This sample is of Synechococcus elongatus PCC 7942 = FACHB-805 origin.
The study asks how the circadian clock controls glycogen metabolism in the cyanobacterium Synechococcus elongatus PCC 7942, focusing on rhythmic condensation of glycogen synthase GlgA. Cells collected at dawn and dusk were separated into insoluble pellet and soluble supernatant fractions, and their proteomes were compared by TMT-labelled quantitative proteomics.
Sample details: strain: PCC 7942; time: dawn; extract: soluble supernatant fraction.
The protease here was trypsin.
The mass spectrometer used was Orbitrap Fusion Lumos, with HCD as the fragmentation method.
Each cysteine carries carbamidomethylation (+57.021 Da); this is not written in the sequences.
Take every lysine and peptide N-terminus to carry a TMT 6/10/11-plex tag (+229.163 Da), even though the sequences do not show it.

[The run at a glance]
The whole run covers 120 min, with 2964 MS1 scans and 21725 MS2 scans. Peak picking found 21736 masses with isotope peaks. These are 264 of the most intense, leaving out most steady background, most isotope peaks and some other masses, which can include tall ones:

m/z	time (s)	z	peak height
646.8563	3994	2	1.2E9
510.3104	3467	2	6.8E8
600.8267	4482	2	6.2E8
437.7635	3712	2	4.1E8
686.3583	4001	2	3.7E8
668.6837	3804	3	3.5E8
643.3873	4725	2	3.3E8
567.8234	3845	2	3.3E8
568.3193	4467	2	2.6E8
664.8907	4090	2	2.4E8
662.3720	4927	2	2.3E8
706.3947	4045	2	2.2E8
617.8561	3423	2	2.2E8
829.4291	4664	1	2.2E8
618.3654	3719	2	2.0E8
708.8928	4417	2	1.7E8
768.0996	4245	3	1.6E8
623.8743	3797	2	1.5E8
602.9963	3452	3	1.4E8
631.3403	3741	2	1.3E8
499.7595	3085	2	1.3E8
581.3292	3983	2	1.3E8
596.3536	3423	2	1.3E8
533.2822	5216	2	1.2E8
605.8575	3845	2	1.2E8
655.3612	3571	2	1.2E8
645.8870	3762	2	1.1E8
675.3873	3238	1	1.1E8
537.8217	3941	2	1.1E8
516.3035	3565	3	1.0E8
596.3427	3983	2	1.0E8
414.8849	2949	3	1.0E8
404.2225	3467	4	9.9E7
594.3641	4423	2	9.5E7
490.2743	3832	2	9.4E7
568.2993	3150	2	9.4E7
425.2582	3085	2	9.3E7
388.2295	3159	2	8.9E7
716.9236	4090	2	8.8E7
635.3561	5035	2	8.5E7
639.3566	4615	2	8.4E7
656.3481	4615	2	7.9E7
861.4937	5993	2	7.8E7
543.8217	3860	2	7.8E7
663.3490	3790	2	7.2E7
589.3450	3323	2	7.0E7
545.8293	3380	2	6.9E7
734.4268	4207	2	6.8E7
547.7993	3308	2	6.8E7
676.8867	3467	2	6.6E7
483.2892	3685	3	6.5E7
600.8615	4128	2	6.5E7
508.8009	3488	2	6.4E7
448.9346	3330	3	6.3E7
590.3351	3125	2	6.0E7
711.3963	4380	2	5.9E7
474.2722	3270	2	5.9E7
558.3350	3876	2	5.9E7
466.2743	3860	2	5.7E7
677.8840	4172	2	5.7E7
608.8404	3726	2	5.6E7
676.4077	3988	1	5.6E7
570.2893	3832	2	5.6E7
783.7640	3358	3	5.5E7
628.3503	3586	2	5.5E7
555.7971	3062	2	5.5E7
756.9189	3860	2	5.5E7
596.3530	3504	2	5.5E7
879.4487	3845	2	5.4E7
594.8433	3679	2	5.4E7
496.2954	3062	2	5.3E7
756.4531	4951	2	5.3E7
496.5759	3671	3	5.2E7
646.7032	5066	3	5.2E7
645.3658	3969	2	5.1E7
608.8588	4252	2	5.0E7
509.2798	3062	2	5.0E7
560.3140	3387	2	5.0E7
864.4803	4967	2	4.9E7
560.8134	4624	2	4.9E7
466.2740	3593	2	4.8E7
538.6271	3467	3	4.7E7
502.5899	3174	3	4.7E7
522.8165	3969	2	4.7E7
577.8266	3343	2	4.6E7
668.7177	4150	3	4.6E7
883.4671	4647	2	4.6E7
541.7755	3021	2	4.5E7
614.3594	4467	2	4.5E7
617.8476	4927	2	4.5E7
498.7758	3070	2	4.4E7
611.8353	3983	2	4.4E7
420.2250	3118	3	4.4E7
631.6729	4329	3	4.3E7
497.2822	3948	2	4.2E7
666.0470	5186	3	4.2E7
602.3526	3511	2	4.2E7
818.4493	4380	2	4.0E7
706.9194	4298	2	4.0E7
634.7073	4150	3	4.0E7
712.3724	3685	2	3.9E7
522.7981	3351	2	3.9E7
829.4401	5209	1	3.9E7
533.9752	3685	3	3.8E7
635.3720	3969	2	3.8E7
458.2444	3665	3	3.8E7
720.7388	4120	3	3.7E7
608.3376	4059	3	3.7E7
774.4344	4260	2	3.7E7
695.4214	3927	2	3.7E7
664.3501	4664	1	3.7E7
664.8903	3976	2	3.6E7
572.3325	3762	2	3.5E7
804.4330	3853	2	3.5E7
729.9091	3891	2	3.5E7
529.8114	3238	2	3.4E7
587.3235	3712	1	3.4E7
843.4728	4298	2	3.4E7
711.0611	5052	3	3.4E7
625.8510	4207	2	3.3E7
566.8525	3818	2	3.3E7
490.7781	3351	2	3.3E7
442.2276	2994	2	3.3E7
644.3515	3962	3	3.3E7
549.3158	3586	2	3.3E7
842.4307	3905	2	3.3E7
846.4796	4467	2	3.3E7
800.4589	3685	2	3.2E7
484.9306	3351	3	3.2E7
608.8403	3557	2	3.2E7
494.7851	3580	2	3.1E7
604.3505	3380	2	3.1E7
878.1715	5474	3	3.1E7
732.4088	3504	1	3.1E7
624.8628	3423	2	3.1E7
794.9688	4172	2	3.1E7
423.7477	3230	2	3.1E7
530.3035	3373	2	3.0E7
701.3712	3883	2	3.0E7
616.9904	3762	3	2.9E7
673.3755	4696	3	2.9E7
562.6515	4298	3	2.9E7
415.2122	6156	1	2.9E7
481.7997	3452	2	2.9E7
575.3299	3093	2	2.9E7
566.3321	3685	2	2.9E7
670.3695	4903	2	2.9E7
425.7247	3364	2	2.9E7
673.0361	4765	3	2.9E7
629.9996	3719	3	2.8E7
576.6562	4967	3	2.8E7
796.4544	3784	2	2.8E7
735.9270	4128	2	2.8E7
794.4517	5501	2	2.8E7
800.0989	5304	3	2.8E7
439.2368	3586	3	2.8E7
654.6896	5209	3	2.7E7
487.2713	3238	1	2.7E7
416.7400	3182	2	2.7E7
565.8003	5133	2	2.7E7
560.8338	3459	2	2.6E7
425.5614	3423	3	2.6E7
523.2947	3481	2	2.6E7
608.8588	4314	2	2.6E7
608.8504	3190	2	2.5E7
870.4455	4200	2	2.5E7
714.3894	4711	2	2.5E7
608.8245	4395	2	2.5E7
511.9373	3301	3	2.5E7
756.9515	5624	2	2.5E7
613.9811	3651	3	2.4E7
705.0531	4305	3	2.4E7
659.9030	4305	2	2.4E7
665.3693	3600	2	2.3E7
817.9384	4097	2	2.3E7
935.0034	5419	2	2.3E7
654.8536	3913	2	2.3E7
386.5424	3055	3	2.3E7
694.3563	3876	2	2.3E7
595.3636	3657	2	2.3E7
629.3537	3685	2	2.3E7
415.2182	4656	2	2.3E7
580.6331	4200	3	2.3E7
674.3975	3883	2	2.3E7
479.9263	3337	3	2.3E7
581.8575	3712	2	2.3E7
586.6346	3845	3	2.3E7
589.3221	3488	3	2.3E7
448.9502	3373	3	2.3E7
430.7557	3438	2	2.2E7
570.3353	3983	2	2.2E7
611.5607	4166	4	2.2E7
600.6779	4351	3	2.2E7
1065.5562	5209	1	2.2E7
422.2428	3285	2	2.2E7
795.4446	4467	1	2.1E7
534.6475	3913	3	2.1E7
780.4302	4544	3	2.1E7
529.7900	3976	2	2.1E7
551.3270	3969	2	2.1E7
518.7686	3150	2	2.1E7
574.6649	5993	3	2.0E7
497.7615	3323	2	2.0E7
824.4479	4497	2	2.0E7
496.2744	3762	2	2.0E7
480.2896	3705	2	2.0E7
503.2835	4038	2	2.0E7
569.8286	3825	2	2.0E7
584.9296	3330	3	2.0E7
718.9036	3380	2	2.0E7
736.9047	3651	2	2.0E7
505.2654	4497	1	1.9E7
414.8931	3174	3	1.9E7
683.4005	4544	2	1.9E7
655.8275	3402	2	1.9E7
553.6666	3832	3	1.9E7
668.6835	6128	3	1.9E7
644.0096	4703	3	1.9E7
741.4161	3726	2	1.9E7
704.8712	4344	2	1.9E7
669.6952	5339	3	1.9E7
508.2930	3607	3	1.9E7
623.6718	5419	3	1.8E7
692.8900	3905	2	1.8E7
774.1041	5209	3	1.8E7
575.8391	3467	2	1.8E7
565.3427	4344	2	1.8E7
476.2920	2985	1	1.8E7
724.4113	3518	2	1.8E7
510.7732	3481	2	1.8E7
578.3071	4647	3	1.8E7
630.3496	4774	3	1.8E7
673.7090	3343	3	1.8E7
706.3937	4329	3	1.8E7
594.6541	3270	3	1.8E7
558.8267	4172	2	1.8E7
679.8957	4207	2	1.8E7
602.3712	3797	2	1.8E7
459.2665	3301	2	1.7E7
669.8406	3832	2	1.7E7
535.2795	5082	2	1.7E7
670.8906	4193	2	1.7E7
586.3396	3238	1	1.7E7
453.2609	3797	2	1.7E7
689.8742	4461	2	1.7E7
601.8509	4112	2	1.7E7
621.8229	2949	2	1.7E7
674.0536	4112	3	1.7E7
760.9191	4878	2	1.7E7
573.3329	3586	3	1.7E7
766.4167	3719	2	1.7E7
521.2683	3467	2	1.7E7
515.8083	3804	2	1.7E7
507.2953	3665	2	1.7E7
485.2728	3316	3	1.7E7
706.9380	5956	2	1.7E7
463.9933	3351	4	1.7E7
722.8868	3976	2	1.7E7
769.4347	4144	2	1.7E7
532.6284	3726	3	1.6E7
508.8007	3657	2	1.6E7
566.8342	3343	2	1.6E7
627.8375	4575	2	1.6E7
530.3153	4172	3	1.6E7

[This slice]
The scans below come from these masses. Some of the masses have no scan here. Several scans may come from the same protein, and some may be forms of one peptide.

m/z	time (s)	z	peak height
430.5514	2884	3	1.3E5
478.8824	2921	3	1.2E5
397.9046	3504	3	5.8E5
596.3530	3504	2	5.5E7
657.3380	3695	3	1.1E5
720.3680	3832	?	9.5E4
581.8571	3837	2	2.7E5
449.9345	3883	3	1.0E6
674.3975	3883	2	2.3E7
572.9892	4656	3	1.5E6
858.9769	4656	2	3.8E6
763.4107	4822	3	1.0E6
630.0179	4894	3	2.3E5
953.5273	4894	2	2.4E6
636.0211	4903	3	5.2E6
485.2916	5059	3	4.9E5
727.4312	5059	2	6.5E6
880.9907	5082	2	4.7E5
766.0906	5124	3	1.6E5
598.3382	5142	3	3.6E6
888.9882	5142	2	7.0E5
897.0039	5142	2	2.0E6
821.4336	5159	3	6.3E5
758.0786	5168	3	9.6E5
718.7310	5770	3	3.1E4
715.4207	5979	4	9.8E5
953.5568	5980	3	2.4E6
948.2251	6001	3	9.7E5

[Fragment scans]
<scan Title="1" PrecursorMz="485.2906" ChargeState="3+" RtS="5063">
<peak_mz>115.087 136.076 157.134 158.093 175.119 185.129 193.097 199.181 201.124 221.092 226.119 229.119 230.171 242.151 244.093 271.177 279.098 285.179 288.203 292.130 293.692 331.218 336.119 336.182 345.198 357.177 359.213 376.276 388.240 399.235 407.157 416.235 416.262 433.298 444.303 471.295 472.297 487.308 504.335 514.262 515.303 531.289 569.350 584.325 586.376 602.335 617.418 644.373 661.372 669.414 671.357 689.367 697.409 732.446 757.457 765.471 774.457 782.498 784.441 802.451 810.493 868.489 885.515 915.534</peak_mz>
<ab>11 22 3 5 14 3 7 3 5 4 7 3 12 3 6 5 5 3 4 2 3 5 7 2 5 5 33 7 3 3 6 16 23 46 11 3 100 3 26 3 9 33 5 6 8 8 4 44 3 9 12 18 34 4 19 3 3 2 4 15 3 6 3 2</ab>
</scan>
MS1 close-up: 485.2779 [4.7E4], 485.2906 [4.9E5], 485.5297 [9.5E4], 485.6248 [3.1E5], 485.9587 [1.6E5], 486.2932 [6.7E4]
Assignment: ELPQILDQLR, confident
Explained peaks:
158.093: y1-NH3
175.119: y1
201.124: int(LD-CO)
226.119: int(PQ)
229.119: int(LD)
230.171: whole tag
242.151: int(QI)
244.093: int(DQ)
271.177: y2-NH3
288.203: y2
331.218: a1
357.177: int(LDQ)
359.213: b1
399.235: y3-NH3
416.262: y3
444.303: a2
472.297: b2
514.262: y4-NH3
531.289: y4
569.350: b3
644.373: y5
669.414: a4
697.409: b4
757.457: y6
782.498: a5
810.493: b5
868.489: y7-NH3
885.515: y7
Looks chimeric with: DAVSSLIAGYDLAGK, charge 4, m/z 485.28; its peaks: y1 376.276, b2 416.235, y2 433.298, y3 504.335, b3 515.303, b4 602.335, y4 617.418, b5 689.367, y5 732.446, b6 802.451, b7 915.534

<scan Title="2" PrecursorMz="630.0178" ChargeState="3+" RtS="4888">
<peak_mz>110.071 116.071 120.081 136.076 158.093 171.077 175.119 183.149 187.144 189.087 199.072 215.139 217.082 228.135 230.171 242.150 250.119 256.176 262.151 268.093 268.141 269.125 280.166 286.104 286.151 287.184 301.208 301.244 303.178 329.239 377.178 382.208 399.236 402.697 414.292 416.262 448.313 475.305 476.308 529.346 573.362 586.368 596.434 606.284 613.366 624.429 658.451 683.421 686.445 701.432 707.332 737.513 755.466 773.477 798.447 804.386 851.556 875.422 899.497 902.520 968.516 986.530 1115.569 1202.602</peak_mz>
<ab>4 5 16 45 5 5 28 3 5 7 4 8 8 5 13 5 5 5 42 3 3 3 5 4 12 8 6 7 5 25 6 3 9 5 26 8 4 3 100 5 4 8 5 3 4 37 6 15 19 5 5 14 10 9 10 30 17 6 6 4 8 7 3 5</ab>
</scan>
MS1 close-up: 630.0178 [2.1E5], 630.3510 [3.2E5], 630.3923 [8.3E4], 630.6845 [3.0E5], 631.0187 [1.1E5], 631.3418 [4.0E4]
Assignment: VFPLSESTD[Dehydrated]ATLLQR, leaning; else VFPLSESTDAT[Dehydrated]LLQR, doubtful; else VFPLSEST[Dehydrated]DATLLQR, doubtful
These differ only in where the modification sits.
Explained peaks for the first candidate:
120.081: F immonium
158.093: y1-NH3
171.077: int(TD[Dehydrated]-CO)
175.119: y1
187.144: int(TL-CO)
189.087: int(ST)
199.072: int(TD[Dehydrated])
215.139: int(TL)
217.082: int(SE)
230.171: whole tag
242.150: int(LQ)
268.093: int(STD[Dehydrated]-H2O)
286.104: int(STD[Dehydrated])
286.151: y2-NH3
301.244: a1
303.178: y2
329.239: b1
399.236: y3-NH3
416.262: y3
448.313: a2
476.308: b2
529.346: y4
573.362: b3
613.366: y5-NH3
658.451: a4
683.421: y6-H2O
686.445: b4
701.432: y6
755.466: b5-H2O
773.477: b5
798.447: y7
899.497: y8
902.520: b6
968.516: y9-H2O
986.530: y9
1115.569: y10
1202.602: y11

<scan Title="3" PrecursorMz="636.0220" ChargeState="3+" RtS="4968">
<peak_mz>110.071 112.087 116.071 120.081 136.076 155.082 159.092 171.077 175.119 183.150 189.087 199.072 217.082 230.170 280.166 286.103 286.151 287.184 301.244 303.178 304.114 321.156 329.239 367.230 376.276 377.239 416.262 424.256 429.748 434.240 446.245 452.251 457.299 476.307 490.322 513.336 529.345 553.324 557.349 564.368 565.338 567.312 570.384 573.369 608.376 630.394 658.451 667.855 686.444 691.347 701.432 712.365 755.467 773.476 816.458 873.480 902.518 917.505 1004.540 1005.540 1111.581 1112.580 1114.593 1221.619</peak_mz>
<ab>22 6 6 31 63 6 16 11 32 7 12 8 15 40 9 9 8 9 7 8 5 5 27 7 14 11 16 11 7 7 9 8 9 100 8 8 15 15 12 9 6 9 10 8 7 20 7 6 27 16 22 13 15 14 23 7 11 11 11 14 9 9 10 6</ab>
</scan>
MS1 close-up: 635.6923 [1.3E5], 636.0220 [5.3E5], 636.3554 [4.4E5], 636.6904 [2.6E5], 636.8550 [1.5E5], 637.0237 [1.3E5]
Assignment: VFPLSESTDATLLQR, confident
Explained peaks:
112.087: R-NH3 immonium
120.081: F immonium
171.077: int(ST-H2O)
175.119: y1
189.087: int(ST)
199.072: int(SE-H2O)
217.082: int(SE)
230.170: whole tag
286.103: int(SES-H2O)
286.151: y2-NH3
301.244: a1
303.178: y2
304.114: int(SES)
329.239: b1
416.262: y3
476.307: b2
529.345: y4
630.394: y5
658.451: a4
686.444: b4
701.432: y6
755.467: b5-H2O
773.476: b5
816.458: y7
902.518: b6
917.505: y8
1004.540: y9

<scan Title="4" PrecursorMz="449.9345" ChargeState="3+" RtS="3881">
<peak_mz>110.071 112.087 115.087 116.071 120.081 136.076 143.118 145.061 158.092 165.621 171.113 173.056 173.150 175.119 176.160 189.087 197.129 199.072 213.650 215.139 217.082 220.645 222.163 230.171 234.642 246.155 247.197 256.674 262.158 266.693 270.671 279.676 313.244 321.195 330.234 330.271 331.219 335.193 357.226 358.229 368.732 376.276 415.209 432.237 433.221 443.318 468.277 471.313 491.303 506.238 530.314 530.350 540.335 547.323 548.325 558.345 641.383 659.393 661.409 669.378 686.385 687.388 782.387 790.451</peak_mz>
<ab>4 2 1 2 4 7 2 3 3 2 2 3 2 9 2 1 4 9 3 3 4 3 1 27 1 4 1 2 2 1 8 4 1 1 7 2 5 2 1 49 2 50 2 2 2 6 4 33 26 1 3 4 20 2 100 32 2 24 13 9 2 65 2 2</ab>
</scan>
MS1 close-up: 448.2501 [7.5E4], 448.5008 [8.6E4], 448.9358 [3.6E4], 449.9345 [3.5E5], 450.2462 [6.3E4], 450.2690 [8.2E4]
Assignment: QLSELGDK, confident
Explained peaks:
143.118: int(LG-CO)
145.061: int(GD-CO)
171.113: int(LG)
173.056: int(GD)
189.087: int(SE-CO)
199.072: int(SE-H2O)
217.082: int(SE)
230.171: whole tag
246.155: y2²⁺
330.234: a1
358.229: b1
376.276: y1
443.318: a2
471.313: b2
491.303: y2
530.314: y3-H2O
530.350: a3
540.335: b3-H2O
548.325: y3
558.345: b3
659.393: a4
661.409: y4
669.378: b4-H2O
687.388: b4
790.451: y5

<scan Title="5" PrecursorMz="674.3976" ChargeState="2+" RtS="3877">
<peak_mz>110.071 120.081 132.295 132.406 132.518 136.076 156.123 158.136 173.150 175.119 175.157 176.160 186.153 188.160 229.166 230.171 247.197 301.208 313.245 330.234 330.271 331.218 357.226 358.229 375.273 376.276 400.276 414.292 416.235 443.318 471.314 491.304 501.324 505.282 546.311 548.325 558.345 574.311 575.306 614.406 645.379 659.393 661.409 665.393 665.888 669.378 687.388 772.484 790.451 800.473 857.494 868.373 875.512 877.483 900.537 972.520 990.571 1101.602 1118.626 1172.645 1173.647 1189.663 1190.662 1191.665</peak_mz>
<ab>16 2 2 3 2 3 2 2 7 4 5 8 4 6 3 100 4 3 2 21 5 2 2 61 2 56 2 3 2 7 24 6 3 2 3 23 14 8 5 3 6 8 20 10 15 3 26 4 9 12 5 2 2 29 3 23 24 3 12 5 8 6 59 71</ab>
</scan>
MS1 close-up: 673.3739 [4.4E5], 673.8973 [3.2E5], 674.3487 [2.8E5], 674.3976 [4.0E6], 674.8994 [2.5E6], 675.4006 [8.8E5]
Same neutral mass as scan 4, at another charge and at about the same time. Shared peaks include scan 4's b2, b3, b4, y1, y2, y3, y4 and y5.
Assignment: QLSELGDK, confident
Explained peaks:
230.171: whole tag
330.234: a1
358.229: b1
376.276: y1
443.318: a2
471.314: b2
491.304: y2
548.325: y3
558.345: b3
659.393: a4
661.409: y4
665.393: parent-H2O²⁺
665.888: parent-NH3²⁺
669.378: b4-H2O
687.388: b4
772.484: a5
790.451: y5
800.473: b5
857.494: b6
877.483: y6
972.520: b7
990.571: y7

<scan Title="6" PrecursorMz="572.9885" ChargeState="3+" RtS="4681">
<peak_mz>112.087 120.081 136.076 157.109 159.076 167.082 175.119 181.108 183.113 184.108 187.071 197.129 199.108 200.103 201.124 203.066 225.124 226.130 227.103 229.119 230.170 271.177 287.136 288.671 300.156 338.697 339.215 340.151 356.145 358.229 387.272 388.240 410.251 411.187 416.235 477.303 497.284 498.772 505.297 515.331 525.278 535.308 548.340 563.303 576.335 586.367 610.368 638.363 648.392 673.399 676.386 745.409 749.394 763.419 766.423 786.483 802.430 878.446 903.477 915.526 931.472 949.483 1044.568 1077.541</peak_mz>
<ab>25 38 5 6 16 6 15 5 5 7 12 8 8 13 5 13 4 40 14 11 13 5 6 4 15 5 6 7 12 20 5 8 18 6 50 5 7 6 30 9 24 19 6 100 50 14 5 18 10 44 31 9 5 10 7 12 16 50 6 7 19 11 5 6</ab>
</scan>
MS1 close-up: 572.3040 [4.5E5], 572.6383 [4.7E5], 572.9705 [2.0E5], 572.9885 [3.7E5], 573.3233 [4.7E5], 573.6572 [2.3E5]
Assignment: QFAPEEISAQVLR, confident
Explained peaks:
112.087: R-NH3 immonium
120.081: F immonium
157.109: y1-H2O
175.119: y1
230.170: whole tag
271.177: y2-NH3
287.136: int(SAQ)
356.145: int(PEE)
358.229: b1
387.272: y3
477.303: a2
505.297: b2
515.331: y4
548.340: a3
576.335: b3
586.367: y5
786.483: y7
802.430: b5
903.477: a6
915.526: y8
931.472: b6

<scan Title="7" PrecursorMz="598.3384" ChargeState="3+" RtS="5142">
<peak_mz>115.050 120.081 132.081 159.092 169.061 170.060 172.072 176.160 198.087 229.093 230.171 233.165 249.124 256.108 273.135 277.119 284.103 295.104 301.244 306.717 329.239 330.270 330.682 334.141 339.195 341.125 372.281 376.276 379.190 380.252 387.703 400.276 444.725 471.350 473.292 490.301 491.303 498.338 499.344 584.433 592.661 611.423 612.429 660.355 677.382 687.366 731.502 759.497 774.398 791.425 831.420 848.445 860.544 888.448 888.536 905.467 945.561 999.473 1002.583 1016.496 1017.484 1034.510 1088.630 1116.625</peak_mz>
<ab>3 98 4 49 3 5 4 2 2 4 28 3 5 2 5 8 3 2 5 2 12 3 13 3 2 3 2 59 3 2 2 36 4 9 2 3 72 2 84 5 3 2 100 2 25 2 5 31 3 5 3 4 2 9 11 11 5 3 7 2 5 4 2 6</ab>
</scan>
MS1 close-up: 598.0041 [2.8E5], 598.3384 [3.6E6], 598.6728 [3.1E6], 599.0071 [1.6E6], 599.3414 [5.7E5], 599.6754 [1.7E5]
Assignment: VAVLFEGGNWDK, confident
Explained peaks:
115.050: int(GG)
120.081: F immonium
159.092: W immonium
172.072: int(GN)
229.093: int(GGN)
230.171: whole tag
249.124: int(FE-CO)
277.119: int(FE)
301.244: a1
329.239: b1
330.682: y3-NH3²⁺
334.141: int(FEG)
339.195: y3²⁺
372.281: a2
376.276: y1
387.703: y4-NH3²⁺
400.276: b2
444.725: y6-NH3²⁺
471.350: a3
473.292: y2-H2O
491.303: y2
499.344: b3
584.433: a4
592.661: parent-NH3³⁺
612.429: b4
660.355: y3-NH3
677.382: y3
731.502: a5
759.497: b5
774.398: y4-NH3
791.425: y4
831.420: y5-NH3
848.445: y5
860.544: a6
888.448: y6-NH3
888.536: b6
905.467: y6
945.561: b7
1002.583: b8
1016.496: y7-H2O
1017.484: y7-NH3
1034.510: y7
1088.630: a9
1116.625: b9

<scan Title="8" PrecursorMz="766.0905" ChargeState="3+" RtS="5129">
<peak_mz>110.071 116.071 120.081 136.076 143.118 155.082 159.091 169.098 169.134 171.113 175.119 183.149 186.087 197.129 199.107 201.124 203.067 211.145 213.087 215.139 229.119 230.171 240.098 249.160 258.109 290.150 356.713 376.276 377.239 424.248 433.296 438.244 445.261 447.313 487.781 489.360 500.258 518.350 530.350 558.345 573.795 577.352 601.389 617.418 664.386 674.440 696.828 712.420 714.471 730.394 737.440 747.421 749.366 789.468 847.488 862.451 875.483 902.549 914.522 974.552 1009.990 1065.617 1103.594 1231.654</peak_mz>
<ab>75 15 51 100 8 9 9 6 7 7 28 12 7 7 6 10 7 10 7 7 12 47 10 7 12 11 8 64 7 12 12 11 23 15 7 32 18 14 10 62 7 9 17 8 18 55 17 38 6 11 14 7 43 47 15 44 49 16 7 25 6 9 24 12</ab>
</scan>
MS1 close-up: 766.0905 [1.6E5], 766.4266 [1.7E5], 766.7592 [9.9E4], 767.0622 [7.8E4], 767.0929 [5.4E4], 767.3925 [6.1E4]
Assignment: SQLPGYVEQYLN[Deamidated]GQIK, fairly confident
Explained peaks:
136.076: Y immonium
155.082: int(PG)
183.149: int(LP-CO)
186.087: int(GQ)
201.124: int(VE-CO)
211.145: int(LP)
229.119: int(VE)
230.171: whole tag
240.098: int(EQ-H2O)
258.109: int(EQ)
376.276: y1
445.261: b2
489.360: y2
530.350: a3
558.345: b3
617.418: y3
674.440: y4
712.420: b5
789.468: y5
847.488: a6
875.483: b6
902.549: y6
974.552: b7
1065.617: y7
1103.594: b8
1231.654: b9

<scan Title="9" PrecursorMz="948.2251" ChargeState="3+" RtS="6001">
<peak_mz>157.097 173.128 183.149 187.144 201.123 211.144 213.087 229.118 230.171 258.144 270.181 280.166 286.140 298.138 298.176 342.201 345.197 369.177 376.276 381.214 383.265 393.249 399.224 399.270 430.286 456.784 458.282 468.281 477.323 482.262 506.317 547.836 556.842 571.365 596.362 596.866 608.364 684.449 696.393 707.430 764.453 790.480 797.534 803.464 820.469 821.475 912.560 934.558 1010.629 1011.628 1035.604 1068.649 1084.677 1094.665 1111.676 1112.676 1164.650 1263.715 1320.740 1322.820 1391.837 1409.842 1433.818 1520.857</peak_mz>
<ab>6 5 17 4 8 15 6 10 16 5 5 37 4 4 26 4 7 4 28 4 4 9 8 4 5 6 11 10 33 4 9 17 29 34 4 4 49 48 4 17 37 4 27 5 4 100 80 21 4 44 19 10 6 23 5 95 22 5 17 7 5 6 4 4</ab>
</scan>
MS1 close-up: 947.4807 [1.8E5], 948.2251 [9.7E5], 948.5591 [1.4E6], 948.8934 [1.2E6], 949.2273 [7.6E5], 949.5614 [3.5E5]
Assignment: DILLLDVTPLSLGVETLGGVMTK, confident
Explained peaks:
157.097: int(GV)
173.128: int(VT-CO)
183.149: int(PL-CO)
201.123: int(VT)
211.144: int(PL)
229.118: int(LD)
230.171: whole tag
258.144: int(SLG)
270.181: int(LGV)
280.166: int(VTP-H2O)
286.140: int(GVE)
298.176: int(VTP)
342.201: int(LLD)
345.197: b1
376.276: y1
399.224: int(TPLS)
430.286: a2
458.282: b2
468.281: int(PLSLG)
477.323: y2
571.365: b3
608.364: y3
684.449: b4
707.430: y4
764.453: y5
797.534: b5
803.464: y6-H2O
821.475: y6
912.560: b6
934.558: y7
1011.628: b7
1035.604: y8
1084.677: a8
1094.665: b8-H2O
1112.676: b8
1164.650: y9
1263.715: y10
1320.740: y11
1322.820: b10
1391.837: b11-H2O
1409.842: b11
1433.818: y12
1520.857: y13

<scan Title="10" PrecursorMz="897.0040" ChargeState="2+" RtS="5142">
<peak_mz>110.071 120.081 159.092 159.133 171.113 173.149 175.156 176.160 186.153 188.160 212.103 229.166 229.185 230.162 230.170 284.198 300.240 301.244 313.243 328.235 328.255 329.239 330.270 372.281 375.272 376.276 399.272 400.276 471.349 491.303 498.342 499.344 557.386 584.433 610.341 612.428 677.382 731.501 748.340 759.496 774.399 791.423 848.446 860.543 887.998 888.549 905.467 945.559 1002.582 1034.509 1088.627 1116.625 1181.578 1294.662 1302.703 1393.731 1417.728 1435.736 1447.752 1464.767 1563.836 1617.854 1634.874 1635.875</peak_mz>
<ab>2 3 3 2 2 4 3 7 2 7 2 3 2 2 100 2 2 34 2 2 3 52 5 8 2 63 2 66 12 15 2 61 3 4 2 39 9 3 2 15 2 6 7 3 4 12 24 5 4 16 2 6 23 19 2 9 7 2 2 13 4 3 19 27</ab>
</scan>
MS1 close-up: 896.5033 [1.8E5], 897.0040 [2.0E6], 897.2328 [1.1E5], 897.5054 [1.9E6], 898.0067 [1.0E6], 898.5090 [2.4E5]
The same neutral mass as scan 7, at another charge and at about the same time. Recurring here: that scan's b9, y1, y2, y3, y4, y5, y6 and y7.
Assignment: VAVLFEGGNWDK, confident
Explained peaks:
120.081: F immonium
159.092: W immonium
171.113: int(AV)
230.170: whole tag
284.198: int(AVL)
301.244: a1
329.239: b1
372.281: a2
376.276: y1
400.276: b2
471.349: a3
491.303: y2
499.344: b3
584.433: a4
612.428: b4
677.382: y3
731.501: a5
759.496: b5
774.399: y4-NH3
791.423: y4
848.446: y5
887.998: parent-H2O²⁺
905.467: y6
945.559: b7
1002.582: b8
1034.509: y7
1088.627: a9
1116.625: b9
1181.578: y8
1294.662: y9
1302.703: b10
1393.731: y10
1417.728: b11
1447.752: y11-NH3
1464.767: y11

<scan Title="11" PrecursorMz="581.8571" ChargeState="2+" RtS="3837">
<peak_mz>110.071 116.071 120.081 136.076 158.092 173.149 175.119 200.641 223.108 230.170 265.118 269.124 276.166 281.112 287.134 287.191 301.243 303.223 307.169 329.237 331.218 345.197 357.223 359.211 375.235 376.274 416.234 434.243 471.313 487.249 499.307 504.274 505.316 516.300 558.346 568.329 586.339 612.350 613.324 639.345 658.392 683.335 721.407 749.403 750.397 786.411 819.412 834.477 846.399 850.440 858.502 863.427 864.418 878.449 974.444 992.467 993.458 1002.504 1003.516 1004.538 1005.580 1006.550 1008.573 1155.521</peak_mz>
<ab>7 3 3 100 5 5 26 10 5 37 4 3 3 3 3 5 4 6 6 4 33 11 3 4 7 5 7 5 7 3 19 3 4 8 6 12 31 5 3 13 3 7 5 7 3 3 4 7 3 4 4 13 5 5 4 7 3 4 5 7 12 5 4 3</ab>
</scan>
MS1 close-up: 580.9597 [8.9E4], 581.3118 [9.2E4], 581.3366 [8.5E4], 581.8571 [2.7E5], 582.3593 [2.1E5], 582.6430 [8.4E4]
Assignment: none found

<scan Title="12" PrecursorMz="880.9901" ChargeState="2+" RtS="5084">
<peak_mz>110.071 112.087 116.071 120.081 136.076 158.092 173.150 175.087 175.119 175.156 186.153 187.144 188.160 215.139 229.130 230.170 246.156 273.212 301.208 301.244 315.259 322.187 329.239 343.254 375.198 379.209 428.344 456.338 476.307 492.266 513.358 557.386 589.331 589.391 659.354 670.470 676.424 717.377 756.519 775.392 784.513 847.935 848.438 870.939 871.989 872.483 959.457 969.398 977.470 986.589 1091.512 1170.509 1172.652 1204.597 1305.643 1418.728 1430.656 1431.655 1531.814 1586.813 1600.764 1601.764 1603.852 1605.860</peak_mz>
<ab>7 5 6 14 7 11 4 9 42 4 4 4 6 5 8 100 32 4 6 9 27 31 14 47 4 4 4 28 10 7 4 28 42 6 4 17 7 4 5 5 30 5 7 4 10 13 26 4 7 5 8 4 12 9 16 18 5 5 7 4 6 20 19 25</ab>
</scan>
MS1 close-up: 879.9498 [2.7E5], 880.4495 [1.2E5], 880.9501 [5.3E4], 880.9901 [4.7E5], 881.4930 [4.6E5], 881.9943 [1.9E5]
Assignment: LLTLNW[Oxidation]ADTLEAR, fairly confident
Explained peaks:
112.087: R-NH3 immonium
158.092: y1-NH3
175.119: y1
187.144: int(LT-CO)
215.139: int(LT)
229.130: y2-NH3
230.170: whole tag
246.156: y2
315.259: a1
343.254: b1
375.198: y3
428.344: a2
456.338: b2
557.386: b3
589.331: y5
670.470: b4
756.519: a5
775.392: y7
784.513: b5
871.989: parent-H2O²⁺
872.483: parent-NH3²⁺
959.457: y8-H2O
977.470: y8
986.589: b6
1091.512: y9
1172.652: b8
1204.597: y10
1305.643: y11
1418.728: y12

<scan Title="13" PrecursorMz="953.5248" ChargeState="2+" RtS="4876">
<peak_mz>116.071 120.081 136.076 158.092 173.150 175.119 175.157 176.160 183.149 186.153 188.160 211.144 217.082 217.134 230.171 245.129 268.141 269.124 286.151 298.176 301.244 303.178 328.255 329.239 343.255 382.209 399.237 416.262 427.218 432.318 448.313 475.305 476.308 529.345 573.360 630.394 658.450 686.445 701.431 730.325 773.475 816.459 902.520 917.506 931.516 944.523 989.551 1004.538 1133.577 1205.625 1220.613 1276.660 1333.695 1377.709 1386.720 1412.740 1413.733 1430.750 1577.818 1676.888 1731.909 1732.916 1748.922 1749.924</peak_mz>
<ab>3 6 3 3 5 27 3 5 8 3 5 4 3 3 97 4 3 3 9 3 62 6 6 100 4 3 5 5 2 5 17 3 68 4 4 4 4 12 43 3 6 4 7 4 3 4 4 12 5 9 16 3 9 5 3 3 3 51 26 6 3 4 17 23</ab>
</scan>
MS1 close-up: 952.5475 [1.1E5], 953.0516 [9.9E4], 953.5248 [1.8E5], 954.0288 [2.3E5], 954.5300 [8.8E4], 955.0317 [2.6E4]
Same neutral mass as scan 3, in a different charge state, but 2 min earlier. Recurring here: that scan's y2, y3, y4, y5, y6, y7, y8 and y9.
Assignment: VFPLSESTDATLLQR, confident
Explained peaks:
120.081: F immonium
158.092: y1-NH3
175.119: y1
183.149: int(PL-CO)
211.144: int(PL)
217.082: int(SE)
217.134: int(FP-CO)
230.171: whole tag
245.129: int(FP)
286.151: y2-NH3
298.176: int(PLS)
301.244: a1
303.178: y2
329.239: b1
399.237: y3-NH3
416.262: y3
427.218: int(PLSE)
448.313: a2
476.308: b2
529.345: y4
573.360: b3
630.394: y5
658.450: a4
686.445: b4
701.431: y6
773.475: b5
816.459: y7
902.520: b6
917.506: y8
944.523: parent-H2O²⁺
989.551: b7
1004.538: y9
1133.577: y10
1205.625: b9
1220.613: y11
1276.660: b10
1333.695: y12
1377.709: b11
1412.740: y13-H2O
1413.733: y13-NH3
1430.750: y13
1577.818: y14

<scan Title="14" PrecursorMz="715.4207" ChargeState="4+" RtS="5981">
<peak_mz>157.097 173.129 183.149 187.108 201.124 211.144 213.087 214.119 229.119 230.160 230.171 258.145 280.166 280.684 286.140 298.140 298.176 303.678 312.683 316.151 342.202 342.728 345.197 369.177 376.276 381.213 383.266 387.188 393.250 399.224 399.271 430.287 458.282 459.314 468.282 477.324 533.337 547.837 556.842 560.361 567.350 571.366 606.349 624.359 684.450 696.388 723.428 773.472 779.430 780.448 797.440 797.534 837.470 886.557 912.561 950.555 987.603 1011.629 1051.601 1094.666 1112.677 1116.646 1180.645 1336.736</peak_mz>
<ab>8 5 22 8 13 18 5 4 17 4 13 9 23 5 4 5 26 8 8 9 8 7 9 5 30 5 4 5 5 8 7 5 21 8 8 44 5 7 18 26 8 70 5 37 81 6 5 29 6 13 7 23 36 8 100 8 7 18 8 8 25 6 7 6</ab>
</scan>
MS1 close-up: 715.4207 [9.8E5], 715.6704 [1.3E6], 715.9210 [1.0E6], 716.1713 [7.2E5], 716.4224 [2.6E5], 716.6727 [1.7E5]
Against scan 9, the neutral mass is about 16.00 Da heavier. Recurring here: scan 9's b3, b4, b5, b6, b7, b8, y1 and y2. Shifted by that mass: scan 9's y3 to 624.359, y4 to 723.428, y5 to 780.448, y6 to 837.470, y7 to 950.555.
Assignment: DILLLDVTPLSLGVETLGGVM[Oxidation]TK, confident
Explained peaks:
157.097: int(GV)
173.129: int(VT-CO)
183.149: int(PL-CO)
201.124: int(VT)
211.144: int(PL)
214.119: int(GGV)
229.119: int(LD)
230.160: y2-H2O²⁺
230.171: whole tag
258.145: int(SLG)
280.166: int(VTP-H2O)
280.684: y3-CH4SO²⁺
286.140: int(GVE)
298.140: int(DVT-H2O)
298.176: int(VTP)
303.678: y3-H2O²⁺
312.683: y3²⁺
316.151: int(DVT)
342.202: int(LLD)
345.197: b1
376.276: y1
387.188: int(GVET)
399.224: int(TPLS)
430.287: a2
458.282: b2
459.314: y2-H2O
468.282: int(PLSLG)
477.324: y2
560.361: y3-CH4SO
567.350: int(PLSLGV)
571.366: b3
606.349: y3-H2O
624.359: y3
684.450: b4
723.428: y4
773.472: y6-CH4SO
780.448: y5
797.534: b5
837.470: y6
886.557: y7-CH4SO
912.561: b6
950.555: y7
987.603: y8-CH4SO
1011.629: b7
1051.601: y8
1094.666: b8-H2O
1112.677: b8
1116.646: y9-CH4SO
1180.645: y9
1336.736: y11

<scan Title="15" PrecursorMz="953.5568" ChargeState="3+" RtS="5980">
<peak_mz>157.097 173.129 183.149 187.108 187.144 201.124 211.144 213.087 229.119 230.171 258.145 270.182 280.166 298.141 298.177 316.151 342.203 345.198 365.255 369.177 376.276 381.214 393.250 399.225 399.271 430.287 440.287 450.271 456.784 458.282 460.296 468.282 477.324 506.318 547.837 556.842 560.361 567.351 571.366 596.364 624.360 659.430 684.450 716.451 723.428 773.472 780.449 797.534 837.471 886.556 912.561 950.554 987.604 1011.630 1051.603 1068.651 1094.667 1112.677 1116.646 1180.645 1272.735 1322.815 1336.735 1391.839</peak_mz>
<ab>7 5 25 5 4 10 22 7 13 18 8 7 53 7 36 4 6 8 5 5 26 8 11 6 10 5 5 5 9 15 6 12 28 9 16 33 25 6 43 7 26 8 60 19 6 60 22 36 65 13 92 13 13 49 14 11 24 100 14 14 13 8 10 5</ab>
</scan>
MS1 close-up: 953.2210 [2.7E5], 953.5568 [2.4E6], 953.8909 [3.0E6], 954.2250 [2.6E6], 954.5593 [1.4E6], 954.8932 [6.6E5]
The same neutral mass as scan 14, in a different charge state and at about the same time. Shared peaks include that scan's y3, y4, y5, y6, y7, y8, y9 and y11.
Assignment: DILLLDVTPLSLGVETLGGVM[Oxidation]TK, confident
Explained peaks:
157.097: int(GV)
173.129: int(VT-CO)
183.149: int(PL-CO)
201.124: int(VT)
211.144: int(PL)
229.119: int(LD)
230.171: whole tag
258.145: int(SLG)
270.182: int(LGV)
280.166: int(VTP-H2O)
298.141: int(DVT-H2O)
298.177: int(VTP)
316.151: int(DVT)
342.203: int(LLD)
345.198: b1
376.276: y1
399.225: int(TPLS)
430.287: a2
458.282: b2
460.296: y2-NH3
468.282: int(PLSLG)
477.324: y2
560.361: y3-CH4SO
567.351: int(PLSLGV)
571.366: b3
624.360: y3
659.430: y4-CH4SO
684.450: b4
716.451: y5-CH4SO
723.428: y4
773.472: y6-CH4SO
780.449: y5
797.534: b5
837.471: y6
886.556: y7-CH4SO
912.561: b6
950.554: y7
987.604: y8-CH4SO
1011.630: b7
1051.603: y8
1094.667: b8-H2O
1112.677: b8
1116.646: y9-CH4SO
1180.645: y9
1272.735: y11-CH4SO
1322.815: b10
1336.735: y11
1391.839: b11-H2O

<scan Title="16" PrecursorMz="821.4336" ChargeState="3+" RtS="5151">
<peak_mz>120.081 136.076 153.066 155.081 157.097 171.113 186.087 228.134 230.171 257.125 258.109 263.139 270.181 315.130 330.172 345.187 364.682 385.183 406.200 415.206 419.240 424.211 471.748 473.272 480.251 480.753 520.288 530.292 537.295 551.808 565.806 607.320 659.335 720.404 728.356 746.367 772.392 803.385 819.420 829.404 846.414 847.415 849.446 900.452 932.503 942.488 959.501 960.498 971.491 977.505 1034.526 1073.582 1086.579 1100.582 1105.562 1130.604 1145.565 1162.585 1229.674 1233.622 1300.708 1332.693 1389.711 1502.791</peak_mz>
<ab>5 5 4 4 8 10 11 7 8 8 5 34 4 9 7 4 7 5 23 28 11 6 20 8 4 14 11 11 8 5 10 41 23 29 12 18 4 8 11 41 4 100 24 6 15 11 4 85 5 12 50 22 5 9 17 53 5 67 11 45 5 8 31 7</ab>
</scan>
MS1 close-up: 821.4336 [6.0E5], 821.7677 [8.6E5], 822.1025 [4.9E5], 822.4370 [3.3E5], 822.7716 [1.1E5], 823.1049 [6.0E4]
Assignment: GWGESTIIGVAGAGQEISTRPF, confident
Explained peaks:
120.081: F immonium
157.097: int(GV)
171.113: int(IG)
186.087: int(GQ)
228.134: int(GVA)
230.171: whole tag
257.125: int(AGQ)
258.109: int(QE)
263.139: y2
270.181: int(IGV)
315.130: int(GQE)
330.172: int(EIS)
345.187: int(STR)
419.240: y3
473.272: b2
480.251: y8-H2O²⁺
520.288: y4
530.292: b3
607.320: y5
659.335: b4
720.404: y6
728.356: b5-H2O
746.367: b5
819.420: a6
829.404: b6-H2O
847.415: b6
849.446: y7
932.503: a7
942.488: b7-H2O
959.501: y8-H2O
960.498: b7
977.505: y8
1034.526: y9
1073.582: b8
1100.582: b20²⁺
1105.562: y10
1130.604: b9
1145.565: y11-NH3
1162.585: y11
1229.674: b10
1233.622: y12
1300.708: b11
1332.693: y13
1389.711: y14
1502.791: y15

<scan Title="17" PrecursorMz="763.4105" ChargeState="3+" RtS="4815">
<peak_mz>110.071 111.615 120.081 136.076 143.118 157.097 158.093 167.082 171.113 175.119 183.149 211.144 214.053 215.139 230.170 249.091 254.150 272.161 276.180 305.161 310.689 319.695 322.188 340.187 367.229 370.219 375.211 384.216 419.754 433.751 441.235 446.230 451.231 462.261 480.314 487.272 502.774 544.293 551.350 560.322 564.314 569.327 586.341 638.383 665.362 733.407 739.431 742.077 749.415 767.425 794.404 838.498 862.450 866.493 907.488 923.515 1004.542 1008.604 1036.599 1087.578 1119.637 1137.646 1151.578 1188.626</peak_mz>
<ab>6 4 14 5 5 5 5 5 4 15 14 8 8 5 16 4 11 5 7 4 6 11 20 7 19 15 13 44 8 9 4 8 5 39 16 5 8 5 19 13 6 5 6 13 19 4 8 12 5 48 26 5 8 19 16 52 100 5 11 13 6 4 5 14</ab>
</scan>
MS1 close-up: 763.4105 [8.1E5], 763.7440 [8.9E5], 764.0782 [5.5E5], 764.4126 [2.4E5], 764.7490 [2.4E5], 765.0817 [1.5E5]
Assignment: HLASEVGLTM[Oxidation]PLETLEFR, confident
Explained peaks:
110.071: H immonium
120.081: F immonium
143.118: int(GL-CO)
157.097: int(VG)
158.093: y1-NH3
171.113: int(GL)
175.119: y1
183.149: int(PL-CO)
211.144: int(PL)
215.139: int(LT)
230.170: whole tag
249.091: int(TM[Oxidation])
254.150: int(LAS-H2O)
272.161: int(LAS)
276.180: b3²⁺
305.161: y2-NH3
310.689: b4-H2O²⁺
319.695: b4²⁺
322.188: y2
340.187: int(PLE)
367.229: b1
375.211: b5-H2O²⁺
384.216: b5²⁺
433.751: b6²⁺
441.235: int(PLET)
451.231: y3
462.261: b7²⁺
480.314: b2
502.774: y8²⁺
551.350: b3
560.322: b9-H2O²⁺
564.314: y4
569.327: b9²⁺
638.383: b4
665.362: y5
739.431: a5
742.077: parent-CH4SO³⁺
749.415: b5-H2O
767.425: b5
794.404: y6
838.498: a6
866.493: b6
907.488: y7
923.515: b7
1004.542: y8
1008.604: a8
1036.599: b8
1087.578: y9-CH4SO
1119.637: b9-H2O
1137.646: b9
1151.578: y9
1188.626: y10-CH4SO

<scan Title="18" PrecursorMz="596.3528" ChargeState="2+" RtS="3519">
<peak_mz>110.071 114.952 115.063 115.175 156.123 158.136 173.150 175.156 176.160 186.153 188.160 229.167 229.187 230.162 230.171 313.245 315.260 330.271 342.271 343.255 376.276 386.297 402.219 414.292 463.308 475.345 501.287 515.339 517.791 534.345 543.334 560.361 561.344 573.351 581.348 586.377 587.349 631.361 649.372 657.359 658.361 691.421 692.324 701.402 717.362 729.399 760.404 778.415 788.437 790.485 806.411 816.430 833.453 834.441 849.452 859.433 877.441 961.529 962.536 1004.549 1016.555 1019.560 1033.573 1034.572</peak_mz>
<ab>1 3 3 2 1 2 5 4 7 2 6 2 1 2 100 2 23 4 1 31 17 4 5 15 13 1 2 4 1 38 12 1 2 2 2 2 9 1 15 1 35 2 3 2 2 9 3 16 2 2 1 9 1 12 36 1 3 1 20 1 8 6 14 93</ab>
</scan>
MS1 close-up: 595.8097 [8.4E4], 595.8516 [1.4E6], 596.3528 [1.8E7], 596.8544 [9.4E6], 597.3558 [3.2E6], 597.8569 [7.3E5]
Assignment: LAEDASK, confident
Explained peaks:
230.171: whole tag
315.260: a1
343.255: b1
376.276: y1
386.297: a2
414.292: b2
463.308: y2
515.339: a3
534.345: y3
543.334: b3
587.349: parent-H2O²⁺
631.361: y4-H2O
649.372: y4
658.361: b4
701.402: a5
729.399: b5
760.404: y5-H2O
778.415: y5
788.437: a6
816.430: b6
849.452: y6

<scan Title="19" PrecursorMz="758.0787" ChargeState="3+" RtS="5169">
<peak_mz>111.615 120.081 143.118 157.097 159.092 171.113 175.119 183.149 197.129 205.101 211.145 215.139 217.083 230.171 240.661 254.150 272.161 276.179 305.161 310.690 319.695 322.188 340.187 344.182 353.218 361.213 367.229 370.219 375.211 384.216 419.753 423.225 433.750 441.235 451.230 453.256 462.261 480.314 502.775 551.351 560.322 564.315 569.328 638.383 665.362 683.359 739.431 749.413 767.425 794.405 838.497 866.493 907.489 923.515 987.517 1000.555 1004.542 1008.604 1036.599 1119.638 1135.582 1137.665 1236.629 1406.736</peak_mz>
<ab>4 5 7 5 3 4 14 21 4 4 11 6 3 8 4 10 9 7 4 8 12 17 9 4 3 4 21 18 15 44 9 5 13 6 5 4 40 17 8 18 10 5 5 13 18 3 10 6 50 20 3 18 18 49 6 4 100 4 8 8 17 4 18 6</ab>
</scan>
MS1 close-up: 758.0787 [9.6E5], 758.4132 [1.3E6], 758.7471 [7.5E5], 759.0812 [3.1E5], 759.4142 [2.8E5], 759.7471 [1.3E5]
Against scan 17, this peptide measures about 16.00 Da lighter. The peaks in common include scan 17's y2, y3, y4, y5, y6, y7, y8 and y8²⁺. Moved by the same mass: scan 17's y9 to 1135.582.
Assignment: HLASEVGLTMPLETLEFR, confident
Explained peaks:
120.081: F immonium
143.118: int(GL-CO)
157.097: int(VG)
171.113: int(GL)
175.119: y1
183.149: int(PL-CO)
197.129: int(LT-H2O)
211.145: int(PL)
215.139: int(LT)
217.083: int(SE)
230.171: whole tag
240.661: b2²⁺
254.150: int(LAS-H2O)
272.161: int(LAS)
276.179: b3²⁺
305.161: y2-NH3
310.690: b4-H2O²⁺
319.695: b4²⁺
322.188: y2
340.187: int(PLE)
344.182: int(LET)
367.229: b1
375.211: b5-H2O²⁺
384.216: b5²⁺
433.750: b6²⁺
441.235: int(PLET)
451.230: y3
453.256: b7-H2O²⁺
462.261: b7²⁺
480.314: b2
502.775: y8²⁺
551.351: b3
560.322: b9-H2O²⁺
564.315: y4
569.328: b9²⁺
638.383: b4
665.362: y5
683.359: int(PLETLE)
739.431: a5
749.413: b5-H2O
767.425: b5
794.405: y6
838.497: a6
866.493: b6
907.489: y7
923.515: b7
987.517: y8-NH3
1004.542: y8
1008.604: a8
1036.599: b8
1119.638: b9-H2O
1135.582: y9
1236.629: y10
1406.736: y12

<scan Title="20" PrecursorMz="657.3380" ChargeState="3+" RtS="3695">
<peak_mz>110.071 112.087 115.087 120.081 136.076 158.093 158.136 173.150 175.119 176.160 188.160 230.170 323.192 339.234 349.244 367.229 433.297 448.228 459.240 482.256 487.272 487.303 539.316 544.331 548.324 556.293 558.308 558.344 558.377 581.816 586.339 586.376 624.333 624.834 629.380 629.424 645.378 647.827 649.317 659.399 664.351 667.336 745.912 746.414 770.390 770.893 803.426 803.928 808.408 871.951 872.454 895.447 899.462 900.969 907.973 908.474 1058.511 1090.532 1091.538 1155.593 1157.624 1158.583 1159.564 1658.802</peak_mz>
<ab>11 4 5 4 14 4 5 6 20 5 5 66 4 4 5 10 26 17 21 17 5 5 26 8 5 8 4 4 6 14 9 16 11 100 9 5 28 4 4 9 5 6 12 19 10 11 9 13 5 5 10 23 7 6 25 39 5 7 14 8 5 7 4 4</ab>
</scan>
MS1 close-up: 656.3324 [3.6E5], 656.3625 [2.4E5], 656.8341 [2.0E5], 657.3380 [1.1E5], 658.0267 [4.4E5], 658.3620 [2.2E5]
Assignment: no confident match

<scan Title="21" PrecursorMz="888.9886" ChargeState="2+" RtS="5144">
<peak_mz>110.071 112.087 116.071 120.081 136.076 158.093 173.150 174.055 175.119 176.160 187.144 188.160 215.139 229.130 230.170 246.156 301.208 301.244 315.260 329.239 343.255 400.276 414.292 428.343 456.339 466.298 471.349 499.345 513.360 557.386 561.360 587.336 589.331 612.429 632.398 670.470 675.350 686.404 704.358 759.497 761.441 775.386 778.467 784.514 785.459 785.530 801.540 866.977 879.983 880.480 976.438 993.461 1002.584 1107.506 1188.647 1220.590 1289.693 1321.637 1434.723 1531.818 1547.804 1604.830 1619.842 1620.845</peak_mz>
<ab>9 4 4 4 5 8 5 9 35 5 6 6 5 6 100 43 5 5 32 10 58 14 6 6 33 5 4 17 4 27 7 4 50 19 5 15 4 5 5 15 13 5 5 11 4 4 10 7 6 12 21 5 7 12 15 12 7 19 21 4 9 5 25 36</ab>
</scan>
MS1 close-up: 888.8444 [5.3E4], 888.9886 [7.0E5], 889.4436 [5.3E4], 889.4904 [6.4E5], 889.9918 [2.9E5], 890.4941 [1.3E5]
Against scan 12, this peptide measures about 16.00 Da heavier. Shared peaks include scan 12's b1, b2, b3, b4, b5, y1, y2 and y5. Moved by the same mass: scan 12's b6 to 1002.584, b8 to 1188.647, y8 to 993.461, y9 to 1107.506, y10 to 1220.590.
Assignment: LLTLNW[Dioxidation]ADTLEAR, fairly confident
Explained peaks:
112.087: R-NH3 immonium
158.093: y1-NH3
175.119: y1
187.144: int(LT-CO)
215.139: int(LT)
229.130: y2-NH3
230.170: whole tag
246.156: y2
315.260: a1
343.255: b1
428.343: a2
456.339: b2
557.386: b3
589.331: y5
670.470: b4
704.358: y6
784.514: b5
785.530: b5 iso1
879.983: parent-H2O²⁺
880.480: parent-NH3²⁺
976.438: y8-NH3
993.461: y8
1002.584: b6
1107.506: y9
1188.647: b8
1220.590: y10
1289.693: b9
1321.637: y11
1434.723: y12
1531.818: b11

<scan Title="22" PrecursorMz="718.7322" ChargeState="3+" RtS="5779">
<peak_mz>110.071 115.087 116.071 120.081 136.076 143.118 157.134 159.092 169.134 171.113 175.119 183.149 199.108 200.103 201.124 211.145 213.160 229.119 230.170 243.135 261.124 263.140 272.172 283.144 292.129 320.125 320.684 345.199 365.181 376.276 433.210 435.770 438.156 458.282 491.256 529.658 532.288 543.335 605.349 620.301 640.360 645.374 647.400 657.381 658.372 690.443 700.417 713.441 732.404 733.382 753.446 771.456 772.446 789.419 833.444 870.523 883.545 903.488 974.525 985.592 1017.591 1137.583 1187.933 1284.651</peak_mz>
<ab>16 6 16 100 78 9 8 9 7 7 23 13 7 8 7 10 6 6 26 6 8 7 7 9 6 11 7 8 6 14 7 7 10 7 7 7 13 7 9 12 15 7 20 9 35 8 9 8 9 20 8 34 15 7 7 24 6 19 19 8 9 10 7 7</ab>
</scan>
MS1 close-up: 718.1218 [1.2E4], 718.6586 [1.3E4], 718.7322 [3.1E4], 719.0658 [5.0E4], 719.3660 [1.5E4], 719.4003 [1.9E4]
Assignment: AQAASLVFYAGILESATGR, confident
Explained peaks:
120.081: F immonium
136.076: Y immonium
143.118: int(GI-CO)
171.113: int(GI)
175.119: y1
200.103: int(QA)
201.124: int(SL)
213.160: int(LV)
230.170: whole tag
243.135: int(LE)
292.129: int(YAG)
491.256: y5
620.301: y6
640.360: b5-H2O
658.372: b5
733.382: y7
753.446: b6-H2O
771.456: b6
772.446: b6 iso1
870.523: b7
903.488: y9
974.525: y10
1017.591: b8
1137.583: y11
1284.651: y12

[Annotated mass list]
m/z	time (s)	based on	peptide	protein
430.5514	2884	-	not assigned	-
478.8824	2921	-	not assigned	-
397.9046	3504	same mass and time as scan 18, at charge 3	LAEDASK	dnaK2
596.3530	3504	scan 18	LAEDASK	dnaK2
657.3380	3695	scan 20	not assigned	-
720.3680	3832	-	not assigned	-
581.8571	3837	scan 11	not assigned	-
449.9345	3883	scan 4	QLSELGDK	dnaK2
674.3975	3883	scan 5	QLSELGDK	dnaK2
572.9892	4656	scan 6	QFAPEEISAQVLR	dnaK2
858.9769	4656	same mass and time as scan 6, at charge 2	QFAPEEISAQVLR	dnaK2
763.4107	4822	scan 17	HLASEVGLTM[Oxidation]PLETLEFR	ATPase (Q31RN2)
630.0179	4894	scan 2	VFPLSESTD[Dehydrated]ATLLQR (site uncertain)	YbjN domain-containing protein (Q31NC7)
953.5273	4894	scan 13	VFPLSESTDATLLQR	YbjN domain-containing protein (Q31NC7)
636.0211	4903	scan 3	VFPLSESTDATLLQR	YbjN domain-containing protein (Q31NC7)
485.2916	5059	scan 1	ELPQILDQLR	ATPase (Q31RN2)
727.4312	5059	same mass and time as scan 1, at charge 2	ELPQILDQLR	ATPase (Q31RN2)
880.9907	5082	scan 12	LLTLNW[Oxidation]ADTLEAR	YbjN domain-containing protein (Q31NC7)
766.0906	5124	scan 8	SQLPGYVEQYLN[Deamidated]GQIK	S-(hydroxymethyl)glutathione dehydrogenase (Q31R28)
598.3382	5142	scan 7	VAVLFEGGNWDK	DUF3252 domain-containing protein (Q31KY2)
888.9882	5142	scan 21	LLTLNW[Dioxidation]ADTLEAR	YbjN domain-containing protein (Q31NC7)
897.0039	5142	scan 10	VAVLFEGGNWDK	DUF3252 domain-containing protein (Q31KY2)
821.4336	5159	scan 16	GWGESTIIGVAGAGQEISTRPF	S-(hydroxymethyl)glutathione dehydrogenase (Q31R28)
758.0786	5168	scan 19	HLASEVGLTMPLETLEFR	ATPase (Q31RN2)
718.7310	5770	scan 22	AQAASLVFYAGILESATGR	ATPase (Q31RN2)
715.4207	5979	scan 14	DILLLDVTPLSLGVETLGGVM[Oxidation]TK	dnaK2
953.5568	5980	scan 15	DILLLDVTPLSLGVETLGGVM[Oxidation]TK	dnaK2
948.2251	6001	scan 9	DILLLDVTPLSLGVETLGGVMTK	dnaK2

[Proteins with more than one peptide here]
- Scans 1, 17, 19 and 22: 3 peptides of ATPase (Synpcc7942_0255, Q31RN2). These scans cover residues 13-31, 263-272 and 376-393 of its 426 residues.
- Scans 2, 3, 12, 13 and 21: 2 peptides of YbjN domain-containing protein (Synpcc7942_1412, Q31NC7). These scans cover residues 78-105 of its 149 residues.
- Scans 4, 5, 6, 9, 14, 15 and 18: 4 peptides of Chaperone protein dnaK2 (dnaK2, P50021). These scans cover residues 108-120, 122-128, 382-404 and 543-550 of its 634 residues.
- Scans 8 and 16: 2 peptides of S-(hydroxymethyl)glutathione dehydrogenase (Synpcc7942_0459, Q31R28). These scans cover residues 280-301 and 321-336 of its 369 residues.